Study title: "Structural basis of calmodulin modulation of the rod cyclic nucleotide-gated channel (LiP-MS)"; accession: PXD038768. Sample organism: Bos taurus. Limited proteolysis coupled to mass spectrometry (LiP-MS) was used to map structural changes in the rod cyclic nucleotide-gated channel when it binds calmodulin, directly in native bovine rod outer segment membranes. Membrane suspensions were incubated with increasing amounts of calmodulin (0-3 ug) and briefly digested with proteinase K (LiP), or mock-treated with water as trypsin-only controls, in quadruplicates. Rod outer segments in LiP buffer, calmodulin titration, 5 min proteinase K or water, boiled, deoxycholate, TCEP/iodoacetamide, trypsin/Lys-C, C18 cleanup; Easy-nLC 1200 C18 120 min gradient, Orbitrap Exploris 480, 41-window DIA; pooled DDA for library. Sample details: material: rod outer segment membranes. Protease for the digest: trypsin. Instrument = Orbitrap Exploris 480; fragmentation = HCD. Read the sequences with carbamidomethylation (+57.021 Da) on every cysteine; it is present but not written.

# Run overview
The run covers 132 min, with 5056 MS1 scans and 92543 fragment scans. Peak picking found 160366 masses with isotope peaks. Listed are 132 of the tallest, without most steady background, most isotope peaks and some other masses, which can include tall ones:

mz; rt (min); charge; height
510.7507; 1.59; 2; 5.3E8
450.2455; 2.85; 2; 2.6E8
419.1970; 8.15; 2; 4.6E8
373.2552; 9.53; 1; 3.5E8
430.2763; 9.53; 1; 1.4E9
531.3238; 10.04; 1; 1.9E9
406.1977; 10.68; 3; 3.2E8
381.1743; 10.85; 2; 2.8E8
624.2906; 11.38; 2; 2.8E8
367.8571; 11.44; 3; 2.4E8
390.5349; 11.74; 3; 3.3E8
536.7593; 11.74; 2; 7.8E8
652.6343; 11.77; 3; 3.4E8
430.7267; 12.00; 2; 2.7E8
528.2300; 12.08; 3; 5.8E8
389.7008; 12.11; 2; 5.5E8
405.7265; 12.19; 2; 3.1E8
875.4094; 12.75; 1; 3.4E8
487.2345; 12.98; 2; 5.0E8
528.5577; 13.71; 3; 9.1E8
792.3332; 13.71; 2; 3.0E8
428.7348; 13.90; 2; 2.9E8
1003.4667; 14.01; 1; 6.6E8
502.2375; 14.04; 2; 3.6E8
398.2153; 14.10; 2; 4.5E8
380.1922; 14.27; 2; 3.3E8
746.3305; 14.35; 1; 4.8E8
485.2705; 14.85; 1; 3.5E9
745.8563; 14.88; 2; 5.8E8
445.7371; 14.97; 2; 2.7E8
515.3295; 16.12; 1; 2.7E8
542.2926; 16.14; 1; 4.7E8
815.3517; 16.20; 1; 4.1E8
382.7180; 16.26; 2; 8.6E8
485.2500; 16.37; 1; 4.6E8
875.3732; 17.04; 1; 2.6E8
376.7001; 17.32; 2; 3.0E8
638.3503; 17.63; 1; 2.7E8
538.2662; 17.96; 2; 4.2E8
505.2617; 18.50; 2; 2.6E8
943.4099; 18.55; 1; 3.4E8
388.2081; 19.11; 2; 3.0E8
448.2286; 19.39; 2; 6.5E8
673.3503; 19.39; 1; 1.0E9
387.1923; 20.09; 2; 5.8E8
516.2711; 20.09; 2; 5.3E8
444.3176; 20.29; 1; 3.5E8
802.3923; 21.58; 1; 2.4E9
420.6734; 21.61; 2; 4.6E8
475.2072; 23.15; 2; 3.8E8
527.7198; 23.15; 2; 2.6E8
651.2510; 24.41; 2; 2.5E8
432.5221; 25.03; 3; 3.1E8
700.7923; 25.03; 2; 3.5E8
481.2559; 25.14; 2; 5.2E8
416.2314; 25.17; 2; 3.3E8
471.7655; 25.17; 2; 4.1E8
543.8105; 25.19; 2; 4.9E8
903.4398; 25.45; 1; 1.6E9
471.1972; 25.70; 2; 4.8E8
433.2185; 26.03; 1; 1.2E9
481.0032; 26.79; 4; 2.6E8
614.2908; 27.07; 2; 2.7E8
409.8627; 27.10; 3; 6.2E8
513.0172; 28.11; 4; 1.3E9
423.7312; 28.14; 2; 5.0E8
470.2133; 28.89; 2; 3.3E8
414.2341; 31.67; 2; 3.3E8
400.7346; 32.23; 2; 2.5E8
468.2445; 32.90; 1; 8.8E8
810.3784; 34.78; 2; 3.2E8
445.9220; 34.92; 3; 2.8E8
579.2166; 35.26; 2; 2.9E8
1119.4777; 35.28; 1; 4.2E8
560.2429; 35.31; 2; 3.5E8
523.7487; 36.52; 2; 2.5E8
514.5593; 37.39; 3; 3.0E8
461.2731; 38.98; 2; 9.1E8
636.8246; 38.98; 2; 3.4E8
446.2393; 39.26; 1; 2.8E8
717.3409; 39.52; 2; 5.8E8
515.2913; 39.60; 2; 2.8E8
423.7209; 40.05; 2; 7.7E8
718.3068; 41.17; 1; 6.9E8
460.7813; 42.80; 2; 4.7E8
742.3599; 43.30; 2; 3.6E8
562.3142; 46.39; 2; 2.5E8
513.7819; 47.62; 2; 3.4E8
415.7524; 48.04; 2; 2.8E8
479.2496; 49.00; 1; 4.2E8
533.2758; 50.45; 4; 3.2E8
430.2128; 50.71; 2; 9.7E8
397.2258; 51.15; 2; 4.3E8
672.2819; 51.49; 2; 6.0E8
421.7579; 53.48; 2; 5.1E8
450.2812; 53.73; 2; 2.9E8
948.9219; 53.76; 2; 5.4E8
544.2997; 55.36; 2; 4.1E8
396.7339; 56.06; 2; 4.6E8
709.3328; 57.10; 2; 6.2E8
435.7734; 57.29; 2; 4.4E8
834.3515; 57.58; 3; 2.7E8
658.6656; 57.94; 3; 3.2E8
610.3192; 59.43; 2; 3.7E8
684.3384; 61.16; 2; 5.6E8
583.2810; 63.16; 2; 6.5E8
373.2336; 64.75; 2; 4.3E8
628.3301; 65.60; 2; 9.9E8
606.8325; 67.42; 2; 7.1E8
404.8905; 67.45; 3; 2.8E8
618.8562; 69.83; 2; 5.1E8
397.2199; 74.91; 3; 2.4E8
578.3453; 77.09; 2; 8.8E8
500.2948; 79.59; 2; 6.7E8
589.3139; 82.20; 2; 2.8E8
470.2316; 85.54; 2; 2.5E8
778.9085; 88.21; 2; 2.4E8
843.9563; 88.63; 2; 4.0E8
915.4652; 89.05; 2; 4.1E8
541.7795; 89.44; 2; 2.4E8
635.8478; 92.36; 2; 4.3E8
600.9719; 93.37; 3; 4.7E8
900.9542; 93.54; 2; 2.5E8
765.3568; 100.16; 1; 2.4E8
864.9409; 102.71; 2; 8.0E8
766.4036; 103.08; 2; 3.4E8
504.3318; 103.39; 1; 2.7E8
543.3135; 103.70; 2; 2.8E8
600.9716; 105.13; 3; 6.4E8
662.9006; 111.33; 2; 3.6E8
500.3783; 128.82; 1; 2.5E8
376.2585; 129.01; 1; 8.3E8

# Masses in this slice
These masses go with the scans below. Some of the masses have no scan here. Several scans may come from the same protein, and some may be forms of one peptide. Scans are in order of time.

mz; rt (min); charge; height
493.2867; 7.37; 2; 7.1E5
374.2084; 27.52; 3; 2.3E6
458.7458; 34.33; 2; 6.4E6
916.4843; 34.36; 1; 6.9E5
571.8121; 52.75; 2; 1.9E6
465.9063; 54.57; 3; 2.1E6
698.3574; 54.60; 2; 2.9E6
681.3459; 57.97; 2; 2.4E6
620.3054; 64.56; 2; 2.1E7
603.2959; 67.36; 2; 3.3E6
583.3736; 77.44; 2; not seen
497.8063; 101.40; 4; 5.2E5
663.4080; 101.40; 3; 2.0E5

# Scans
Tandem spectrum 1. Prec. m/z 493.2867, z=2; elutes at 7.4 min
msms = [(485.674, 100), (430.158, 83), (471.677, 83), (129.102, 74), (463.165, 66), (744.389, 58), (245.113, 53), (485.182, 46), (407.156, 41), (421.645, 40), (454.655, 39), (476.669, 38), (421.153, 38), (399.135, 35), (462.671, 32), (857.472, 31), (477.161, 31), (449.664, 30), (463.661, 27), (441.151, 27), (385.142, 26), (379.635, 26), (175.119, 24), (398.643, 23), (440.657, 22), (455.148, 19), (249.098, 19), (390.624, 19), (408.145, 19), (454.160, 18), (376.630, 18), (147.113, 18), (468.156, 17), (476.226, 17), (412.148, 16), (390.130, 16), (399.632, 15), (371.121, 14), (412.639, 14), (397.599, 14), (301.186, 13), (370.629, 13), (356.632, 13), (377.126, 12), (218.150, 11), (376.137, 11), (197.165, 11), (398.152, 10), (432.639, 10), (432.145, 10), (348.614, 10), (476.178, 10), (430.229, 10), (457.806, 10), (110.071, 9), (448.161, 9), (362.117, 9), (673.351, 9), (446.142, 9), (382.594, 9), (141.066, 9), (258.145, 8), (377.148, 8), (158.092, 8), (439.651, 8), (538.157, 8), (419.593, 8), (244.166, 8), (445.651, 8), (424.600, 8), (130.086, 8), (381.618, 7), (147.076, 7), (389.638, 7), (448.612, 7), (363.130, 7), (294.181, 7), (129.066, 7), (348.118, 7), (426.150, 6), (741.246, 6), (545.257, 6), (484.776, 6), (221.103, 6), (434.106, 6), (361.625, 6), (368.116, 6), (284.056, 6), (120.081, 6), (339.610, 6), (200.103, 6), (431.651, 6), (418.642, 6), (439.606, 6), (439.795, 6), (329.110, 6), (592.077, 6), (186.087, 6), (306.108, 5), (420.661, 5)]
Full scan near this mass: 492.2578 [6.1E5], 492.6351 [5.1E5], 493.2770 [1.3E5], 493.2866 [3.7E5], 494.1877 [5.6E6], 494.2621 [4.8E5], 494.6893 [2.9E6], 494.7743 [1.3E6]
Suggested sequence: KIAKDEGPK
Assignment confidence: fairly confident
Close rivals: n/a
Fragment ions: {"147.113": "y1", "244.166": "y2", "301.186": "y3", "430.229": "y4", "545.257": "y5", "673.351": "y6", "744.389": "y7", "857.472": "y8", "129.102": "y1-H2O", "130.086": "y1-NH3", "484.776": "parent-NH3 2+"}

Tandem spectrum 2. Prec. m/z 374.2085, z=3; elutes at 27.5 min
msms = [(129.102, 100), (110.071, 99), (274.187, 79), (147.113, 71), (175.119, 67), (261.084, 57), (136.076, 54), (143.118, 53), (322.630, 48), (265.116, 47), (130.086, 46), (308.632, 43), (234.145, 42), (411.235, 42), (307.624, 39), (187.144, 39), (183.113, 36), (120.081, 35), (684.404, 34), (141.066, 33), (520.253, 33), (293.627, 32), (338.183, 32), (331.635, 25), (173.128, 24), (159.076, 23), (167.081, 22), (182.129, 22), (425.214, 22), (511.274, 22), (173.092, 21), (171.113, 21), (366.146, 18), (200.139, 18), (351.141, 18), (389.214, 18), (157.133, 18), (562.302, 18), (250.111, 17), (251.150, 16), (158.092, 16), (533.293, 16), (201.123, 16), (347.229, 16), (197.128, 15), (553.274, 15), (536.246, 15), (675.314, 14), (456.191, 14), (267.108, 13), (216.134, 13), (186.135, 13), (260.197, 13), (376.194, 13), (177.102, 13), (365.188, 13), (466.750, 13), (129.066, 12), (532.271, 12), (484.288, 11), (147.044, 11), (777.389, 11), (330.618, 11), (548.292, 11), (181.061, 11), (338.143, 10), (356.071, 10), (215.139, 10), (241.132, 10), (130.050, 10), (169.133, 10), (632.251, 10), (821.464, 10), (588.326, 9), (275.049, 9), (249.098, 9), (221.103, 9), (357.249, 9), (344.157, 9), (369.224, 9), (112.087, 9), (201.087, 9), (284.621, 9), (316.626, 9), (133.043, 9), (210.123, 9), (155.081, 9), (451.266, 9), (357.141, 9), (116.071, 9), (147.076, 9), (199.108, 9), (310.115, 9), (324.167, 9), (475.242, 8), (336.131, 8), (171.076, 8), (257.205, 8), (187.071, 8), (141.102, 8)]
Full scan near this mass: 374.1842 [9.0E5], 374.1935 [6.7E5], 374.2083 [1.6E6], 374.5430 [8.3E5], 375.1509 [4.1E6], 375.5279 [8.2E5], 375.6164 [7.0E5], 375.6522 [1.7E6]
Suggested sequence: no reliable match

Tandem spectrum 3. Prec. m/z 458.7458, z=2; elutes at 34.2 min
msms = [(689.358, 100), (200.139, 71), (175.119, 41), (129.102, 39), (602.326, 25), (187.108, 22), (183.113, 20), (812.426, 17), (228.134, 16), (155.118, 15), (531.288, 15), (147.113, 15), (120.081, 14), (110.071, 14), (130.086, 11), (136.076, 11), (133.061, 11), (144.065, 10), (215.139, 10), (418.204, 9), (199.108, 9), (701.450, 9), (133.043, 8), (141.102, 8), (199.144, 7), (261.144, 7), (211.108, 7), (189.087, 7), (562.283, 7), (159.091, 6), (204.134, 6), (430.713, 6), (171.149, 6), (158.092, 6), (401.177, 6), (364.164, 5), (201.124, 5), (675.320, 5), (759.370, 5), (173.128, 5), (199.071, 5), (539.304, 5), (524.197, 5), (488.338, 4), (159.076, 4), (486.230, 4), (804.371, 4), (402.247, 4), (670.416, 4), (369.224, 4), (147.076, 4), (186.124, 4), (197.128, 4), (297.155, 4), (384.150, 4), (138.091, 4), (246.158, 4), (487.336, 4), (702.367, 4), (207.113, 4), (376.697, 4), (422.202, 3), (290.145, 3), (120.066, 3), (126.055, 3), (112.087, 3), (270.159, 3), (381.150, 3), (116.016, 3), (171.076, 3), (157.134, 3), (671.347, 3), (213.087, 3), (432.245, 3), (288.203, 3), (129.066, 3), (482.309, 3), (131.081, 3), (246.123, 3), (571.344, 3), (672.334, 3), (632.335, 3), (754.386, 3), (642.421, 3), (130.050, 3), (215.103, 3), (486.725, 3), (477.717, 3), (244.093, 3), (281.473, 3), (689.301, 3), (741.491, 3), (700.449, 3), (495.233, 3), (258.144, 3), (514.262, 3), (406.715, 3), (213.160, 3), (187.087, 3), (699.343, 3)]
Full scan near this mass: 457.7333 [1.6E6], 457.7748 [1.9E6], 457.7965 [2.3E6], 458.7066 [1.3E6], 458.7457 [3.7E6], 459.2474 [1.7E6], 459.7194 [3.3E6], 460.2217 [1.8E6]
Suggested sequence: NLSAIQDR
Assignment confidence: confident
Close rivals: n/a
Fragment ions: {"175.119": "y1", "290.145": "y2", "418.204": "y3", "531.288": "y4", "602.326": "y5", "689.358": "y6", "228.134": "b2", "158.092": "y1-NH3", "401.177": "y3-NH3", "514.262": "y4-NH3", "671.347": "y6-H2O", "672.334": "y6-NH3", "211.108": "b2-NH3", "297.155": "b3-H2O", "200.139": "a2", "112.087": "R-NH3 immonium"}

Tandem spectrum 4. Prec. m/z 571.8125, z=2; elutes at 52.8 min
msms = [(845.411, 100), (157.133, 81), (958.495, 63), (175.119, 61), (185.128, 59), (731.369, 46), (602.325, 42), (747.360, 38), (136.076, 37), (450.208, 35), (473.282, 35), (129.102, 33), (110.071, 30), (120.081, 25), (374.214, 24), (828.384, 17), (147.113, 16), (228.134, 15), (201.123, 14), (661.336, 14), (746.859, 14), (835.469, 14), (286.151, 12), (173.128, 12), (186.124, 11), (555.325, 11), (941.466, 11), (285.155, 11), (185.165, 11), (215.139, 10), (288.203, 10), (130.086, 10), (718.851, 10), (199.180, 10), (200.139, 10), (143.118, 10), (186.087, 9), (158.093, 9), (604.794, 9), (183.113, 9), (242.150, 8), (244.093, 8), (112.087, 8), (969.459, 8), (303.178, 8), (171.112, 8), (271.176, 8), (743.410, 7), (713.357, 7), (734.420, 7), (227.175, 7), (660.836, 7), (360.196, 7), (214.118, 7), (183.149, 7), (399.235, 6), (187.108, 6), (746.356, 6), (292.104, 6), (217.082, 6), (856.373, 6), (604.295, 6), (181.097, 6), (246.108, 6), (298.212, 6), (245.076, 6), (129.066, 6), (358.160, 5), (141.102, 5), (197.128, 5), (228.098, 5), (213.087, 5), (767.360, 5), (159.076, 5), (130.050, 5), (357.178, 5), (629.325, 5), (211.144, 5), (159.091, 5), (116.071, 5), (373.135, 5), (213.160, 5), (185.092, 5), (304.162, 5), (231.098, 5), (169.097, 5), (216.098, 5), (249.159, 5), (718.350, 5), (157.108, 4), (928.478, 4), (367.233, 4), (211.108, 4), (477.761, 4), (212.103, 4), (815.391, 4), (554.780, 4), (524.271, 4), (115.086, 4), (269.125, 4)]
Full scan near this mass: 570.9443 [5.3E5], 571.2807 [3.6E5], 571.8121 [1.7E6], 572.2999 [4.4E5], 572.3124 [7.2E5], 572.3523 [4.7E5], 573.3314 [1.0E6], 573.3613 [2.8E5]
Suggested sequence: ALLNEEVAQR
Assignment confidence: confident
Close rivals: n/a
Fragment ions: {"175.119": "y1", "303.178": "y2", "374.214": "y3", "473.282": "y4", "602.325": "y5", "731.369": "y6", "845.411": "y7", "958.495": "y8", "185.128": "b2", "298.212": "b3", "157.108": "y1-H2O", "158.093": "y1-NH3", "286.151": "y2-NH3", "713.357": "y6-H2O", "357.178": "y6-H2O 2+", "828.384": "y7-NH3", "941.466": "y8-NH3", "524.271": "b5-NH3", "157.133": "a2", "143.118": "internal VA-CO", "171.112": "internal VA", "199.180": "internal LL-CO", "200.139": "internal LN-CO", "216.098": "internal NE-CO", "227.175": "internal LL", "228.134": "internal LN", "244.093": "internal NE", "358.160": "internal EEV", "373.135": "internal NEE", "112.087": "R-NH3 immonium"}

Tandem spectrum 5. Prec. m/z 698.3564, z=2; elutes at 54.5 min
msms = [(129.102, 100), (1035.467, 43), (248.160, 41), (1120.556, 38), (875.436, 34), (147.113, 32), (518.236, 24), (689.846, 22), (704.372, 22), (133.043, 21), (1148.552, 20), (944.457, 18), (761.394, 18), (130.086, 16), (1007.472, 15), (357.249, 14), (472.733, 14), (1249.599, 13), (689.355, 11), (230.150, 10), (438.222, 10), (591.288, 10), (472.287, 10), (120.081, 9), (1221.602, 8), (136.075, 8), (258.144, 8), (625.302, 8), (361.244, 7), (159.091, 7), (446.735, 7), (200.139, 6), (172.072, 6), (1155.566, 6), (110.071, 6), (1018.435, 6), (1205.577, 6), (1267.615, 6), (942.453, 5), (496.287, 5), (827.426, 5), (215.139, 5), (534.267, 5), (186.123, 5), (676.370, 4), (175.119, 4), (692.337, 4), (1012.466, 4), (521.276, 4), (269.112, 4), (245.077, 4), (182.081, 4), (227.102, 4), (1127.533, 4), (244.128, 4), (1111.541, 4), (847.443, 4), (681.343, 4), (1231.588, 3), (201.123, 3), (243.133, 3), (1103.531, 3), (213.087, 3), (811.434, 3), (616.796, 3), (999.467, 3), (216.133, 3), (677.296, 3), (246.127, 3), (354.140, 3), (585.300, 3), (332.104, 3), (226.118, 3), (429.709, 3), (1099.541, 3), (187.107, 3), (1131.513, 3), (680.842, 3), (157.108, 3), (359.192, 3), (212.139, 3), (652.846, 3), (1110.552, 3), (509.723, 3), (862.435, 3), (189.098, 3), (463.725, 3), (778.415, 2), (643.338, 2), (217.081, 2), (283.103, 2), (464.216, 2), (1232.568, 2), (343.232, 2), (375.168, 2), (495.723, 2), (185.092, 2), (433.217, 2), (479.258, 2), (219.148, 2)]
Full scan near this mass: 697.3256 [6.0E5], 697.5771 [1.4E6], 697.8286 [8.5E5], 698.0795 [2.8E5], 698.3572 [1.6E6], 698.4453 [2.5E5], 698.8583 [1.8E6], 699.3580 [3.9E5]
Suggested sequence: REFTGLGNCITK
Assignment confidence: confident
Close rivals: n/a
Fragment ions: {"147.113": "y1", "248.160": "y2", "361.244": "y3", "521.276": "y4", "692.337": "y6", "1110.552": "y10", "433.217": "b3", "534.267": "b4", "591.288": "b5", "704.372": "b6", "761.394": "b7", "875.436": "b8", "438.222": "b8 2+", "1035.467": "b9", "518.236": "b9 2+", "1148.552": "b10", "1249.599": "b11", "625.302": "b11 2+", "129.102": "y1-H2O", "130.086": "y1-NH3", "230.150": "y2-H2O", "343.232": "y3-H2O", "1221.602": "y11-H2O", "429.709": "b8-NH3 2+", "1018.435": "b9-NH3", "509.723": "b9-NH3 2+", "1231.588": "b11-H2O", "1232.568": "b11-NH3", "847.443": "a8", "1007.472": "a9", "1120.556": "a10", "689.355": "parent-H2O 2+", "689.846": "parent-NH3 2+", "172.072": "internal GN", "215.139": "internal IT", "332.104": "internal GNC", "375.168": "internal CIT", "120.081": "F immonium", "133.043": "C(cam) immonium"}

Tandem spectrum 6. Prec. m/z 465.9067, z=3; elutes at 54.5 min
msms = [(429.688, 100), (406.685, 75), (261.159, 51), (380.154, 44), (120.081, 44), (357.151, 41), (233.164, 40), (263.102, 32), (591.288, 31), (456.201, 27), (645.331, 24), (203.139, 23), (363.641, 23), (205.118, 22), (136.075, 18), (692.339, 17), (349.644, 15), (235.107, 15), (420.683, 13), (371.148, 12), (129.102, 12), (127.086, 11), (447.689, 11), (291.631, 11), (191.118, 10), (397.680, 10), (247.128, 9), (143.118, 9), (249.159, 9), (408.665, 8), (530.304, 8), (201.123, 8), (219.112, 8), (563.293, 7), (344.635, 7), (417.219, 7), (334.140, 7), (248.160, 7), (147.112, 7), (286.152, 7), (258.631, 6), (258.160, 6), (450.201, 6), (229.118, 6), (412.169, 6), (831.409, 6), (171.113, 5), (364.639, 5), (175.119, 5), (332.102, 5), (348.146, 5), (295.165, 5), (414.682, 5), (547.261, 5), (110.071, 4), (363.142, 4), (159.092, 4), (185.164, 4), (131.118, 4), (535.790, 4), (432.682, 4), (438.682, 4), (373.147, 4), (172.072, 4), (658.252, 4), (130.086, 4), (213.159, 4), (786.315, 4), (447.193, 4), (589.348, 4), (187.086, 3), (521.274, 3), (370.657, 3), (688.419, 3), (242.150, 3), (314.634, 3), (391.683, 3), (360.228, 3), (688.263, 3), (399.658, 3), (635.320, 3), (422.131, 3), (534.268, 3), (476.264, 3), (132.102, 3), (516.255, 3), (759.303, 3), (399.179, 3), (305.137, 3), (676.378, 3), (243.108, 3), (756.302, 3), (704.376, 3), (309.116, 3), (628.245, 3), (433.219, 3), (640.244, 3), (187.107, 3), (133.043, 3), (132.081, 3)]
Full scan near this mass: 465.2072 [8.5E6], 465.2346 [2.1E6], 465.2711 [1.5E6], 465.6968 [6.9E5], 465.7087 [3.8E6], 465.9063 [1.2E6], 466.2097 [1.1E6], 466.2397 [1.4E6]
Same neutral mass as scan 5, at another charge and at about the same time. Shared peaks include scan 5's b3, b4, b5, b6, y1, y2, y4 and y6.
Suggested sequence: REFTGLGNCITK
Assignment confidence: fairly confident
Close rivals: n/a
Fragment ions: {"147.112": "y1", "248.160": "y2", "521.274": "y4", "635.320": "y5", "692.339": "y6", "286.152": "b2", "433.219": "b3", "534.268": "b4", "591.288": "b5", "704.376": "b6", "129.102": "y1-H2O", "130.086": "y1-NH3", "516.255": "b4-H2O", "258.631": "b4-H2O 2+", "258.160": "a2", "563.293": "a5", "676.378": "a6", "120.081": "F immonium", "133.043": "C(cam) immonium"}

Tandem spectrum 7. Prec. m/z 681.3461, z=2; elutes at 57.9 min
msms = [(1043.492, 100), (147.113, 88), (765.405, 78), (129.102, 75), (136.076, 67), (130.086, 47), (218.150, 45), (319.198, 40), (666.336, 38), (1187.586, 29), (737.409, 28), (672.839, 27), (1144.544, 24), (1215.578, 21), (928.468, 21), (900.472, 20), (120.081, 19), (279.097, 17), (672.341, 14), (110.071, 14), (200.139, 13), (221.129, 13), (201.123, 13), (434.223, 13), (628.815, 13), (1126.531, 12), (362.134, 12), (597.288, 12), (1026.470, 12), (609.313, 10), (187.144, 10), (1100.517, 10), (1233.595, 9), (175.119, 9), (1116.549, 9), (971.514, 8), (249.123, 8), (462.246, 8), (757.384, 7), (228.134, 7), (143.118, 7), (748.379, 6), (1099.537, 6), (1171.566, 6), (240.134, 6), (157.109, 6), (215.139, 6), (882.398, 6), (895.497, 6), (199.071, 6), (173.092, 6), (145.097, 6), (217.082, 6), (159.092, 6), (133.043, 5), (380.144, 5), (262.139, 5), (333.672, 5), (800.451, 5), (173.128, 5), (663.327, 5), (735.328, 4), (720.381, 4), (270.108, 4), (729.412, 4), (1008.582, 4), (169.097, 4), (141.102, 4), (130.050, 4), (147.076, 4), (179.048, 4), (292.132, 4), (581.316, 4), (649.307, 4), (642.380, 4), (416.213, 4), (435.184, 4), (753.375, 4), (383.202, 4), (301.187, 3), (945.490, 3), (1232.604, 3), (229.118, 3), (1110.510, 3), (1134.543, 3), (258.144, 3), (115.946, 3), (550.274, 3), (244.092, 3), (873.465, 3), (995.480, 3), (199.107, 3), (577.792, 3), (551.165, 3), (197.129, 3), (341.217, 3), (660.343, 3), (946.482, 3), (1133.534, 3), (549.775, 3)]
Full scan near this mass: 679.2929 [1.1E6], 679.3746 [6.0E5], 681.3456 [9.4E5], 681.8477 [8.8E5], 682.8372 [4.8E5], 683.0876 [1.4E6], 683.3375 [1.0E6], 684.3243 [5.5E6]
Suggested sequence: RAAYFGVYDTAK
Assignment confidence: confident
Close rivals: n/a
Fragment ions: {"147.113": "y1", "218.150": "y2", "319.198": "y3", "434.223": "y4", "597.288": "y5", "753.375": "y7", "1134.543": "y10", "462.246": "b4", "609.313": "b5", "666.336": "b6", "333.672": "b6 2+", "765.405": "b7", "383.202": "b7 2+", "928.468": "b8", "1043.492": "b9", "1144.544": "b10", "1215.578": "b11", "129.102": "y1-H2O", "130.086": "y1-NH3", "200.139": "y2-H2O", "201.123": "y2-NH3", "301.187": "y3-H2O", "416.213": "y4-H2O", "649.307": "b6-NH3", "748.379": "b7-NH3", "1026.470": "b9-NH3", "1126.531": "b10-H2O", "581.316": "a5", "737.409": "a7", "900.472": "a8", "1116.549": "a10", "1187.586": "a11", "672.341": "parent-H2O 2+", "672.839": "parent-NH3 2+", "145.097": "internal TA-CO", "173.092": "internal TA", "199.071": "internal DT-H2O", "217.082": "internal DT", "279.097": "internal YD", "362.134": "internal YDT-H2O", "380.144": "internal YDT", "435.184": "internal GVYD", "120.081": "F immonium", "136.076": "Y immonium"}

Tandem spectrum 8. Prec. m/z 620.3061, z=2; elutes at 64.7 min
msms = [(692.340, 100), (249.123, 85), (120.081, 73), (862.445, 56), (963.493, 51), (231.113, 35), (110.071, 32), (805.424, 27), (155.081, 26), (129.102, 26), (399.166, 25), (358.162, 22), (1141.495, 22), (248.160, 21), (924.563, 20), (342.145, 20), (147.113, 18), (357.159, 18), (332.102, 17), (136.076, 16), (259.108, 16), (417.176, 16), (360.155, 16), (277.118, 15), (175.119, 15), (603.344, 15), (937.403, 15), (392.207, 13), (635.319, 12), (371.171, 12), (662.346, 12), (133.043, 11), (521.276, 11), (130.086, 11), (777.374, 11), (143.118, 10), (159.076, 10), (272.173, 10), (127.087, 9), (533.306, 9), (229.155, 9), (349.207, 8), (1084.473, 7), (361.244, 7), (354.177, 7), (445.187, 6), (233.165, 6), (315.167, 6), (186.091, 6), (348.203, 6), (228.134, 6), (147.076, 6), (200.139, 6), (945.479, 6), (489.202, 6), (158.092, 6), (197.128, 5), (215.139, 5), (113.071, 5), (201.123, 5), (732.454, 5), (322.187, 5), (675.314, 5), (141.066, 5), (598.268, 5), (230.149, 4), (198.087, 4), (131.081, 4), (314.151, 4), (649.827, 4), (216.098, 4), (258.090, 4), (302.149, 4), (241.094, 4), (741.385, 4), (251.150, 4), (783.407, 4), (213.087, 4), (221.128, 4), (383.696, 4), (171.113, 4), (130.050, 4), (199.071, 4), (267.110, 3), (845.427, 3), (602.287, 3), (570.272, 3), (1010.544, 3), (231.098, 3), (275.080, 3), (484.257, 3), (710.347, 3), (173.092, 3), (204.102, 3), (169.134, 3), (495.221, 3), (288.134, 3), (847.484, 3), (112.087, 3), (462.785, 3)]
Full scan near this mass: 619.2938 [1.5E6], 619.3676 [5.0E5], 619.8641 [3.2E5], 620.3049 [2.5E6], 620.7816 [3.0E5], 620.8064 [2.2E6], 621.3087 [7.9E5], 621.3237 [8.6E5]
Against scan 5, this peptide measures about 156.10 Da lighter. Shared peaks include scan 5's y1, y2, y3, y4 and y6. Moved by the same mass: scan 5's b3 to 277.118 (b2 here).
Suggested sequence: EFTGLGNCITK
Assignment confidence: confident
Close rivals: n/a
Fragment ions: {"147.113": "y1", "248.160": "y2", "361.244": "y3", "521.276": "y4", "635.319": "y5", "692.340": "y6", "805.424": "y7", "862.445": "y8", "963.493": "y9", "277.118": "b2", "129.102": "y1-H2O", "130.086": "y1-NH3", "230.149": "y2-H2O", "675.314": "y6-NH3", "845.427": "y8-NH3", "945.479": "y9-H2O", "259.108": "b2-H2O", "360.155": "b3-H2O", "417.176": "b4-H2O", "249.123": "a2", "131.081": "internal TG-CO", "141.066": "internal TG-H2O", "143.118": "internal GL-CO", "159.076": "internal TG", "171.113": "internal GL", "197.128": "internal IT-H2O", "215.139": "internal IT", "228.134": "internal GLG", "275.080": "internal NC", "332.102": "internal GNC", "445.187": "internal LGNC", "120.081": "F immonium", "133.043": "C(cam) immonium"}

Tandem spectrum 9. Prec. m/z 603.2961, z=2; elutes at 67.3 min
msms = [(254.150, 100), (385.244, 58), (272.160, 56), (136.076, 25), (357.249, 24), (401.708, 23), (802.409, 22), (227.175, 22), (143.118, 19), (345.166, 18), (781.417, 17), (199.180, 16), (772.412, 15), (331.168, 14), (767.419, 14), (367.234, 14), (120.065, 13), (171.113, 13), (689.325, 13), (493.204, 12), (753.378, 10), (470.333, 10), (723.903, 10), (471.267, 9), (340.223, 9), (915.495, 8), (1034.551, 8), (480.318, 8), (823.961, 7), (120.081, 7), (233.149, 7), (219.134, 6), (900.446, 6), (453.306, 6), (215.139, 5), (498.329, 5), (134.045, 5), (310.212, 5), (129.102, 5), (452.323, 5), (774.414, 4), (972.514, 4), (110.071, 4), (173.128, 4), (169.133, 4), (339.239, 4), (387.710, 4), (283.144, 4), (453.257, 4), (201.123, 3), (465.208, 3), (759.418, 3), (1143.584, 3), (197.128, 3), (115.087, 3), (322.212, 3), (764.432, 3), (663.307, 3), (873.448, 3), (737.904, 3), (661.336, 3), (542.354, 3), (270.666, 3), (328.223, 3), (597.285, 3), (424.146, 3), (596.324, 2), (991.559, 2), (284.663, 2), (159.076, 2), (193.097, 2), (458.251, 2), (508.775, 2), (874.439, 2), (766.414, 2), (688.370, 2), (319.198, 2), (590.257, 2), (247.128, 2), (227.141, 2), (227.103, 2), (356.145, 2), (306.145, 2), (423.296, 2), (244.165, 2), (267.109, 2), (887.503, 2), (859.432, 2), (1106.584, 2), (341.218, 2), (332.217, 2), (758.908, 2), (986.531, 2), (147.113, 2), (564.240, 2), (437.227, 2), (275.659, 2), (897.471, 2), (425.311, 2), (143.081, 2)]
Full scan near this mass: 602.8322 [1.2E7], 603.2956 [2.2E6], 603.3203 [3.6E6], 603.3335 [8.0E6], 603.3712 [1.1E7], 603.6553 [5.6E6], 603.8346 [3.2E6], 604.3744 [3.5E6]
Compared with scan 7, the neutral mass is about 156.10 Da lighter. Recurring here: that scan's y1, y3, y5 and y7. Moved by the same mass: that scan's b4 to 306.145 (b3 here).
Suggested sequence: AAYFGVYDTAK
Assignment confidence: fairly confident
Close rivals: n/a
Fragment ions: {"147.113": "y1", "319.198": "y3", "597.285": "y5", "753.378": "y7", "900.446": "y8", "143.081": "b2", "306.145": "b3", "129.102": "y1-H2O", "201.123": "y2-NH3", "115.087": "a2", "120.081": "F immonium", "136.076": "Y immonium"}

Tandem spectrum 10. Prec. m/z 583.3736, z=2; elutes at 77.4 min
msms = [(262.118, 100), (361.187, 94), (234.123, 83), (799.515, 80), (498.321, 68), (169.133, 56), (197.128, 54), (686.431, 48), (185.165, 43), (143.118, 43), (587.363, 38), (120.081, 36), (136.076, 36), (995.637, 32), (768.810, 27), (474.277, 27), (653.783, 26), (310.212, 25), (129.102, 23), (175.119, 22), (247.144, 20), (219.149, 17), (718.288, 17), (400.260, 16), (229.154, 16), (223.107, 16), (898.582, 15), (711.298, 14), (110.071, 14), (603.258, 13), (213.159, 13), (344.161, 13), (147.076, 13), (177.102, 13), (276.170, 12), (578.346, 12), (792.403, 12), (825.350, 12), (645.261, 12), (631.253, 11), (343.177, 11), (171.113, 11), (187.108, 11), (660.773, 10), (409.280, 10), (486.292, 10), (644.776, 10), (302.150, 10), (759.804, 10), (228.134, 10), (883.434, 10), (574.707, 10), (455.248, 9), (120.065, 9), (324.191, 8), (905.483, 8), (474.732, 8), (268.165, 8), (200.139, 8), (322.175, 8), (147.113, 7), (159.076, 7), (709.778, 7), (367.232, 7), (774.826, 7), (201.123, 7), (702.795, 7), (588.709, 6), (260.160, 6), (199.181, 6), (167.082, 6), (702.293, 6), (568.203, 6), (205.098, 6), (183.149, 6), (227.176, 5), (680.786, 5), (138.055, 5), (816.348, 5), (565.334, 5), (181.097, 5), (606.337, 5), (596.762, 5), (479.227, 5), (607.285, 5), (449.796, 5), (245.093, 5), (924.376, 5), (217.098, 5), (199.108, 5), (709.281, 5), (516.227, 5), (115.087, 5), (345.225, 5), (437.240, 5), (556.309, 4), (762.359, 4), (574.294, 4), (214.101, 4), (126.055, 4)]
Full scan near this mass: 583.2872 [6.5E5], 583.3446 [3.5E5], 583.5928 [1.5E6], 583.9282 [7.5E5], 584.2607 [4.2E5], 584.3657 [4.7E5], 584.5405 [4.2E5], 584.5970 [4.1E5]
Suggested sequence: GIPVLVLGNKR
Assignment confidence: confident
Close rivals: n/a
Fragment ions: {"175.119": "y1", "474.277": "y4", "587.363": "y5", "686.431": "y6", "799.515": "y7", "400.260": "y7 2+", "898.582": "y8", "449.796": "y8 2+", "995.637": "y9", "498.321": "y9 2+", "171.113": "b2", "268.165": "b3", "367.232": "b4", "143.118": "a2", "310.212": "internal IPV", "409.280": "internal PVLV"}

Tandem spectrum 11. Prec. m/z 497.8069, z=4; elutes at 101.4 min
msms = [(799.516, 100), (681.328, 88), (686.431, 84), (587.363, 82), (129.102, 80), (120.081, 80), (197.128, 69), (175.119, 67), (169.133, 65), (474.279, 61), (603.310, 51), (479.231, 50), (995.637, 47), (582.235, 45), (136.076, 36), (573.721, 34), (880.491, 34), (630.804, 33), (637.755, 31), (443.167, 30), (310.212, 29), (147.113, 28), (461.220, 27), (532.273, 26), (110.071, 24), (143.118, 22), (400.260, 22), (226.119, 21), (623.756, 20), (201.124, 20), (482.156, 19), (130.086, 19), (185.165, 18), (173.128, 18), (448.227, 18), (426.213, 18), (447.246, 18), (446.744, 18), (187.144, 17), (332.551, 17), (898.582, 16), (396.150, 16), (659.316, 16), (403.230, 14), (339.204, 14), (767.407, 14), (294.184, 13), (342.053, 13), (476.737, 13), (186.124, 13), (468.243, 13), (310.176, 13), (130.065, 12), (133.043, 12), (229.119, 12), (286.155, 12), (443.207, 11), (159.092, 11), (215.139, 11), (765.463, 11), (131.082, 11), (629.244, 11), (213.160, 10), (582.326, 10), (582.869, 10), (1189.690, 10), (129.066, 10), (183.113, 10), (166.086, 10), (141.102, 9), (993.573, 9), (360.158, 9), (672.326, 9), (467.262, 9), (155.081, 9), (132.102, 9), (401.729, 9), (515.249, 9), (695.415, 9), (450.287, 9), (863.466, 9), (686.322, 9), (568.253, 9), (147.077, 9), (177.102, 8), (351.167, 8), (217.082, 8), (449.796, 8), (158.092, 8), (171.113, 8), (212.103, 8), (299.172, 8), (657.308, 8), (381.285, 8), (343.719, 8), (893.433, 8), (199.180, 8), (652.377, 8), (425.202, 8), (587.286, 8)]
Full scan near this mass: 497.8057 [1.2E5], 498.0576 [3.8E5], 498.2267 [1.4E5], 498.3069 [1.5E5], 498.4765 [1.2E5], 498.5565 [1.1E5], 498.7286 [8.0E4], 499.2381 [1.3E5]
Compared with scan 10, this peptide measures about 822.47 Da heavier. The peaks in common include scan 10's y4, y5, y6, y7, y7 2+, y8, y8 2+ and y9. Shifted by that mass: scan 10's b2 to 993.573 (b9 here), b4 to 1189.690 (b11 here).
Suggested sequence: LDKPQLQGIPVLVLGNKR
Assignment confidence: confident
Close rivals: n/a
Fragment ions: {"175.119": "y1", "474.279": "y4", "587.363": "y5", "294.184": "y5 2+", "686.431": "y6", "343.719": "y6 2+", "799.516": "y7", "400.260": "y7 2+", "898.582": "y8", "449.796": "y8 2+", "995.637": "y9", "332.551": "y9 3+", "229.119": "b2", "582.326": "b5", "695.415": "b6", "880.491": "b8", "993.573": "b9", "1189.690": "b11", "158.092": "y1-NH3", "339.204": "b3-H2O", "403.230": "b7-H2O 2+", "863.466": "b8-NH3", "201.124": "a2", "299.172": "internal LQG", "310.212": "internal IPV", "467.262": "internal PQLQ"}

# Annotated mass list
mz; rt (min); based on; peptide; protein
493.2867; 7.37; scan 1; KIAKDEGPK; SLC25A4
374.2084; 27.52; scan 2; unknown; -
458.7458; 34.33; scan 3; NLSAIQDR; ARL8B
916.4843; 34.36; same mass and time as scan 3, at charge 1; NLSAIQDR; ARL8B
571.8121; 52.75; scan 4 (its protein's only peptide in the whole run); ALLNEEVAQR; LRAT (rests on one peptide)
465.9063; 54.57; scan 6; REFTGLGNCITK; SLC25A4
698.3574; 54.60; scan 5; REFTGLGNCITK; SLC25A4
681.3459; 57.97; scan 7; RAAYFGVYDTAK; SLC25A4
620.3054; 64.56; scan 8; EFTGLGNCITK; SLC25A4
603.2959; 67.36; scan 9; AAYFGVYDTAK; SLC25A4
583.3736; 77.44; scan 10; GIPVLVLGNKR; ARL8B
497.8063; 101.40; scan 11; LDKPQLQGIPVLVLGNKR; ARL8B
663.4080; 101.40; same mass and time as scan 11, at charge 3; LDKPQLQGIPVLVLGNKR; ARL8B

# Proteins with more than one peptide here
- Scans 1, 5, 6, 7, 8 and 9: 5 peptides of ADP/ATP translocase 1 (SLC25A4, P02722). These scans cover residues 152-163, 188-199 and 260-268 of its 298 residues.
- Scans 3, 10 and 11: 3 peptides of ADP-ribosylation factor-like protein 8B (ARL8B, Q2KI07). These scans cover residues 115-132 and 148-155 of its 186 residues.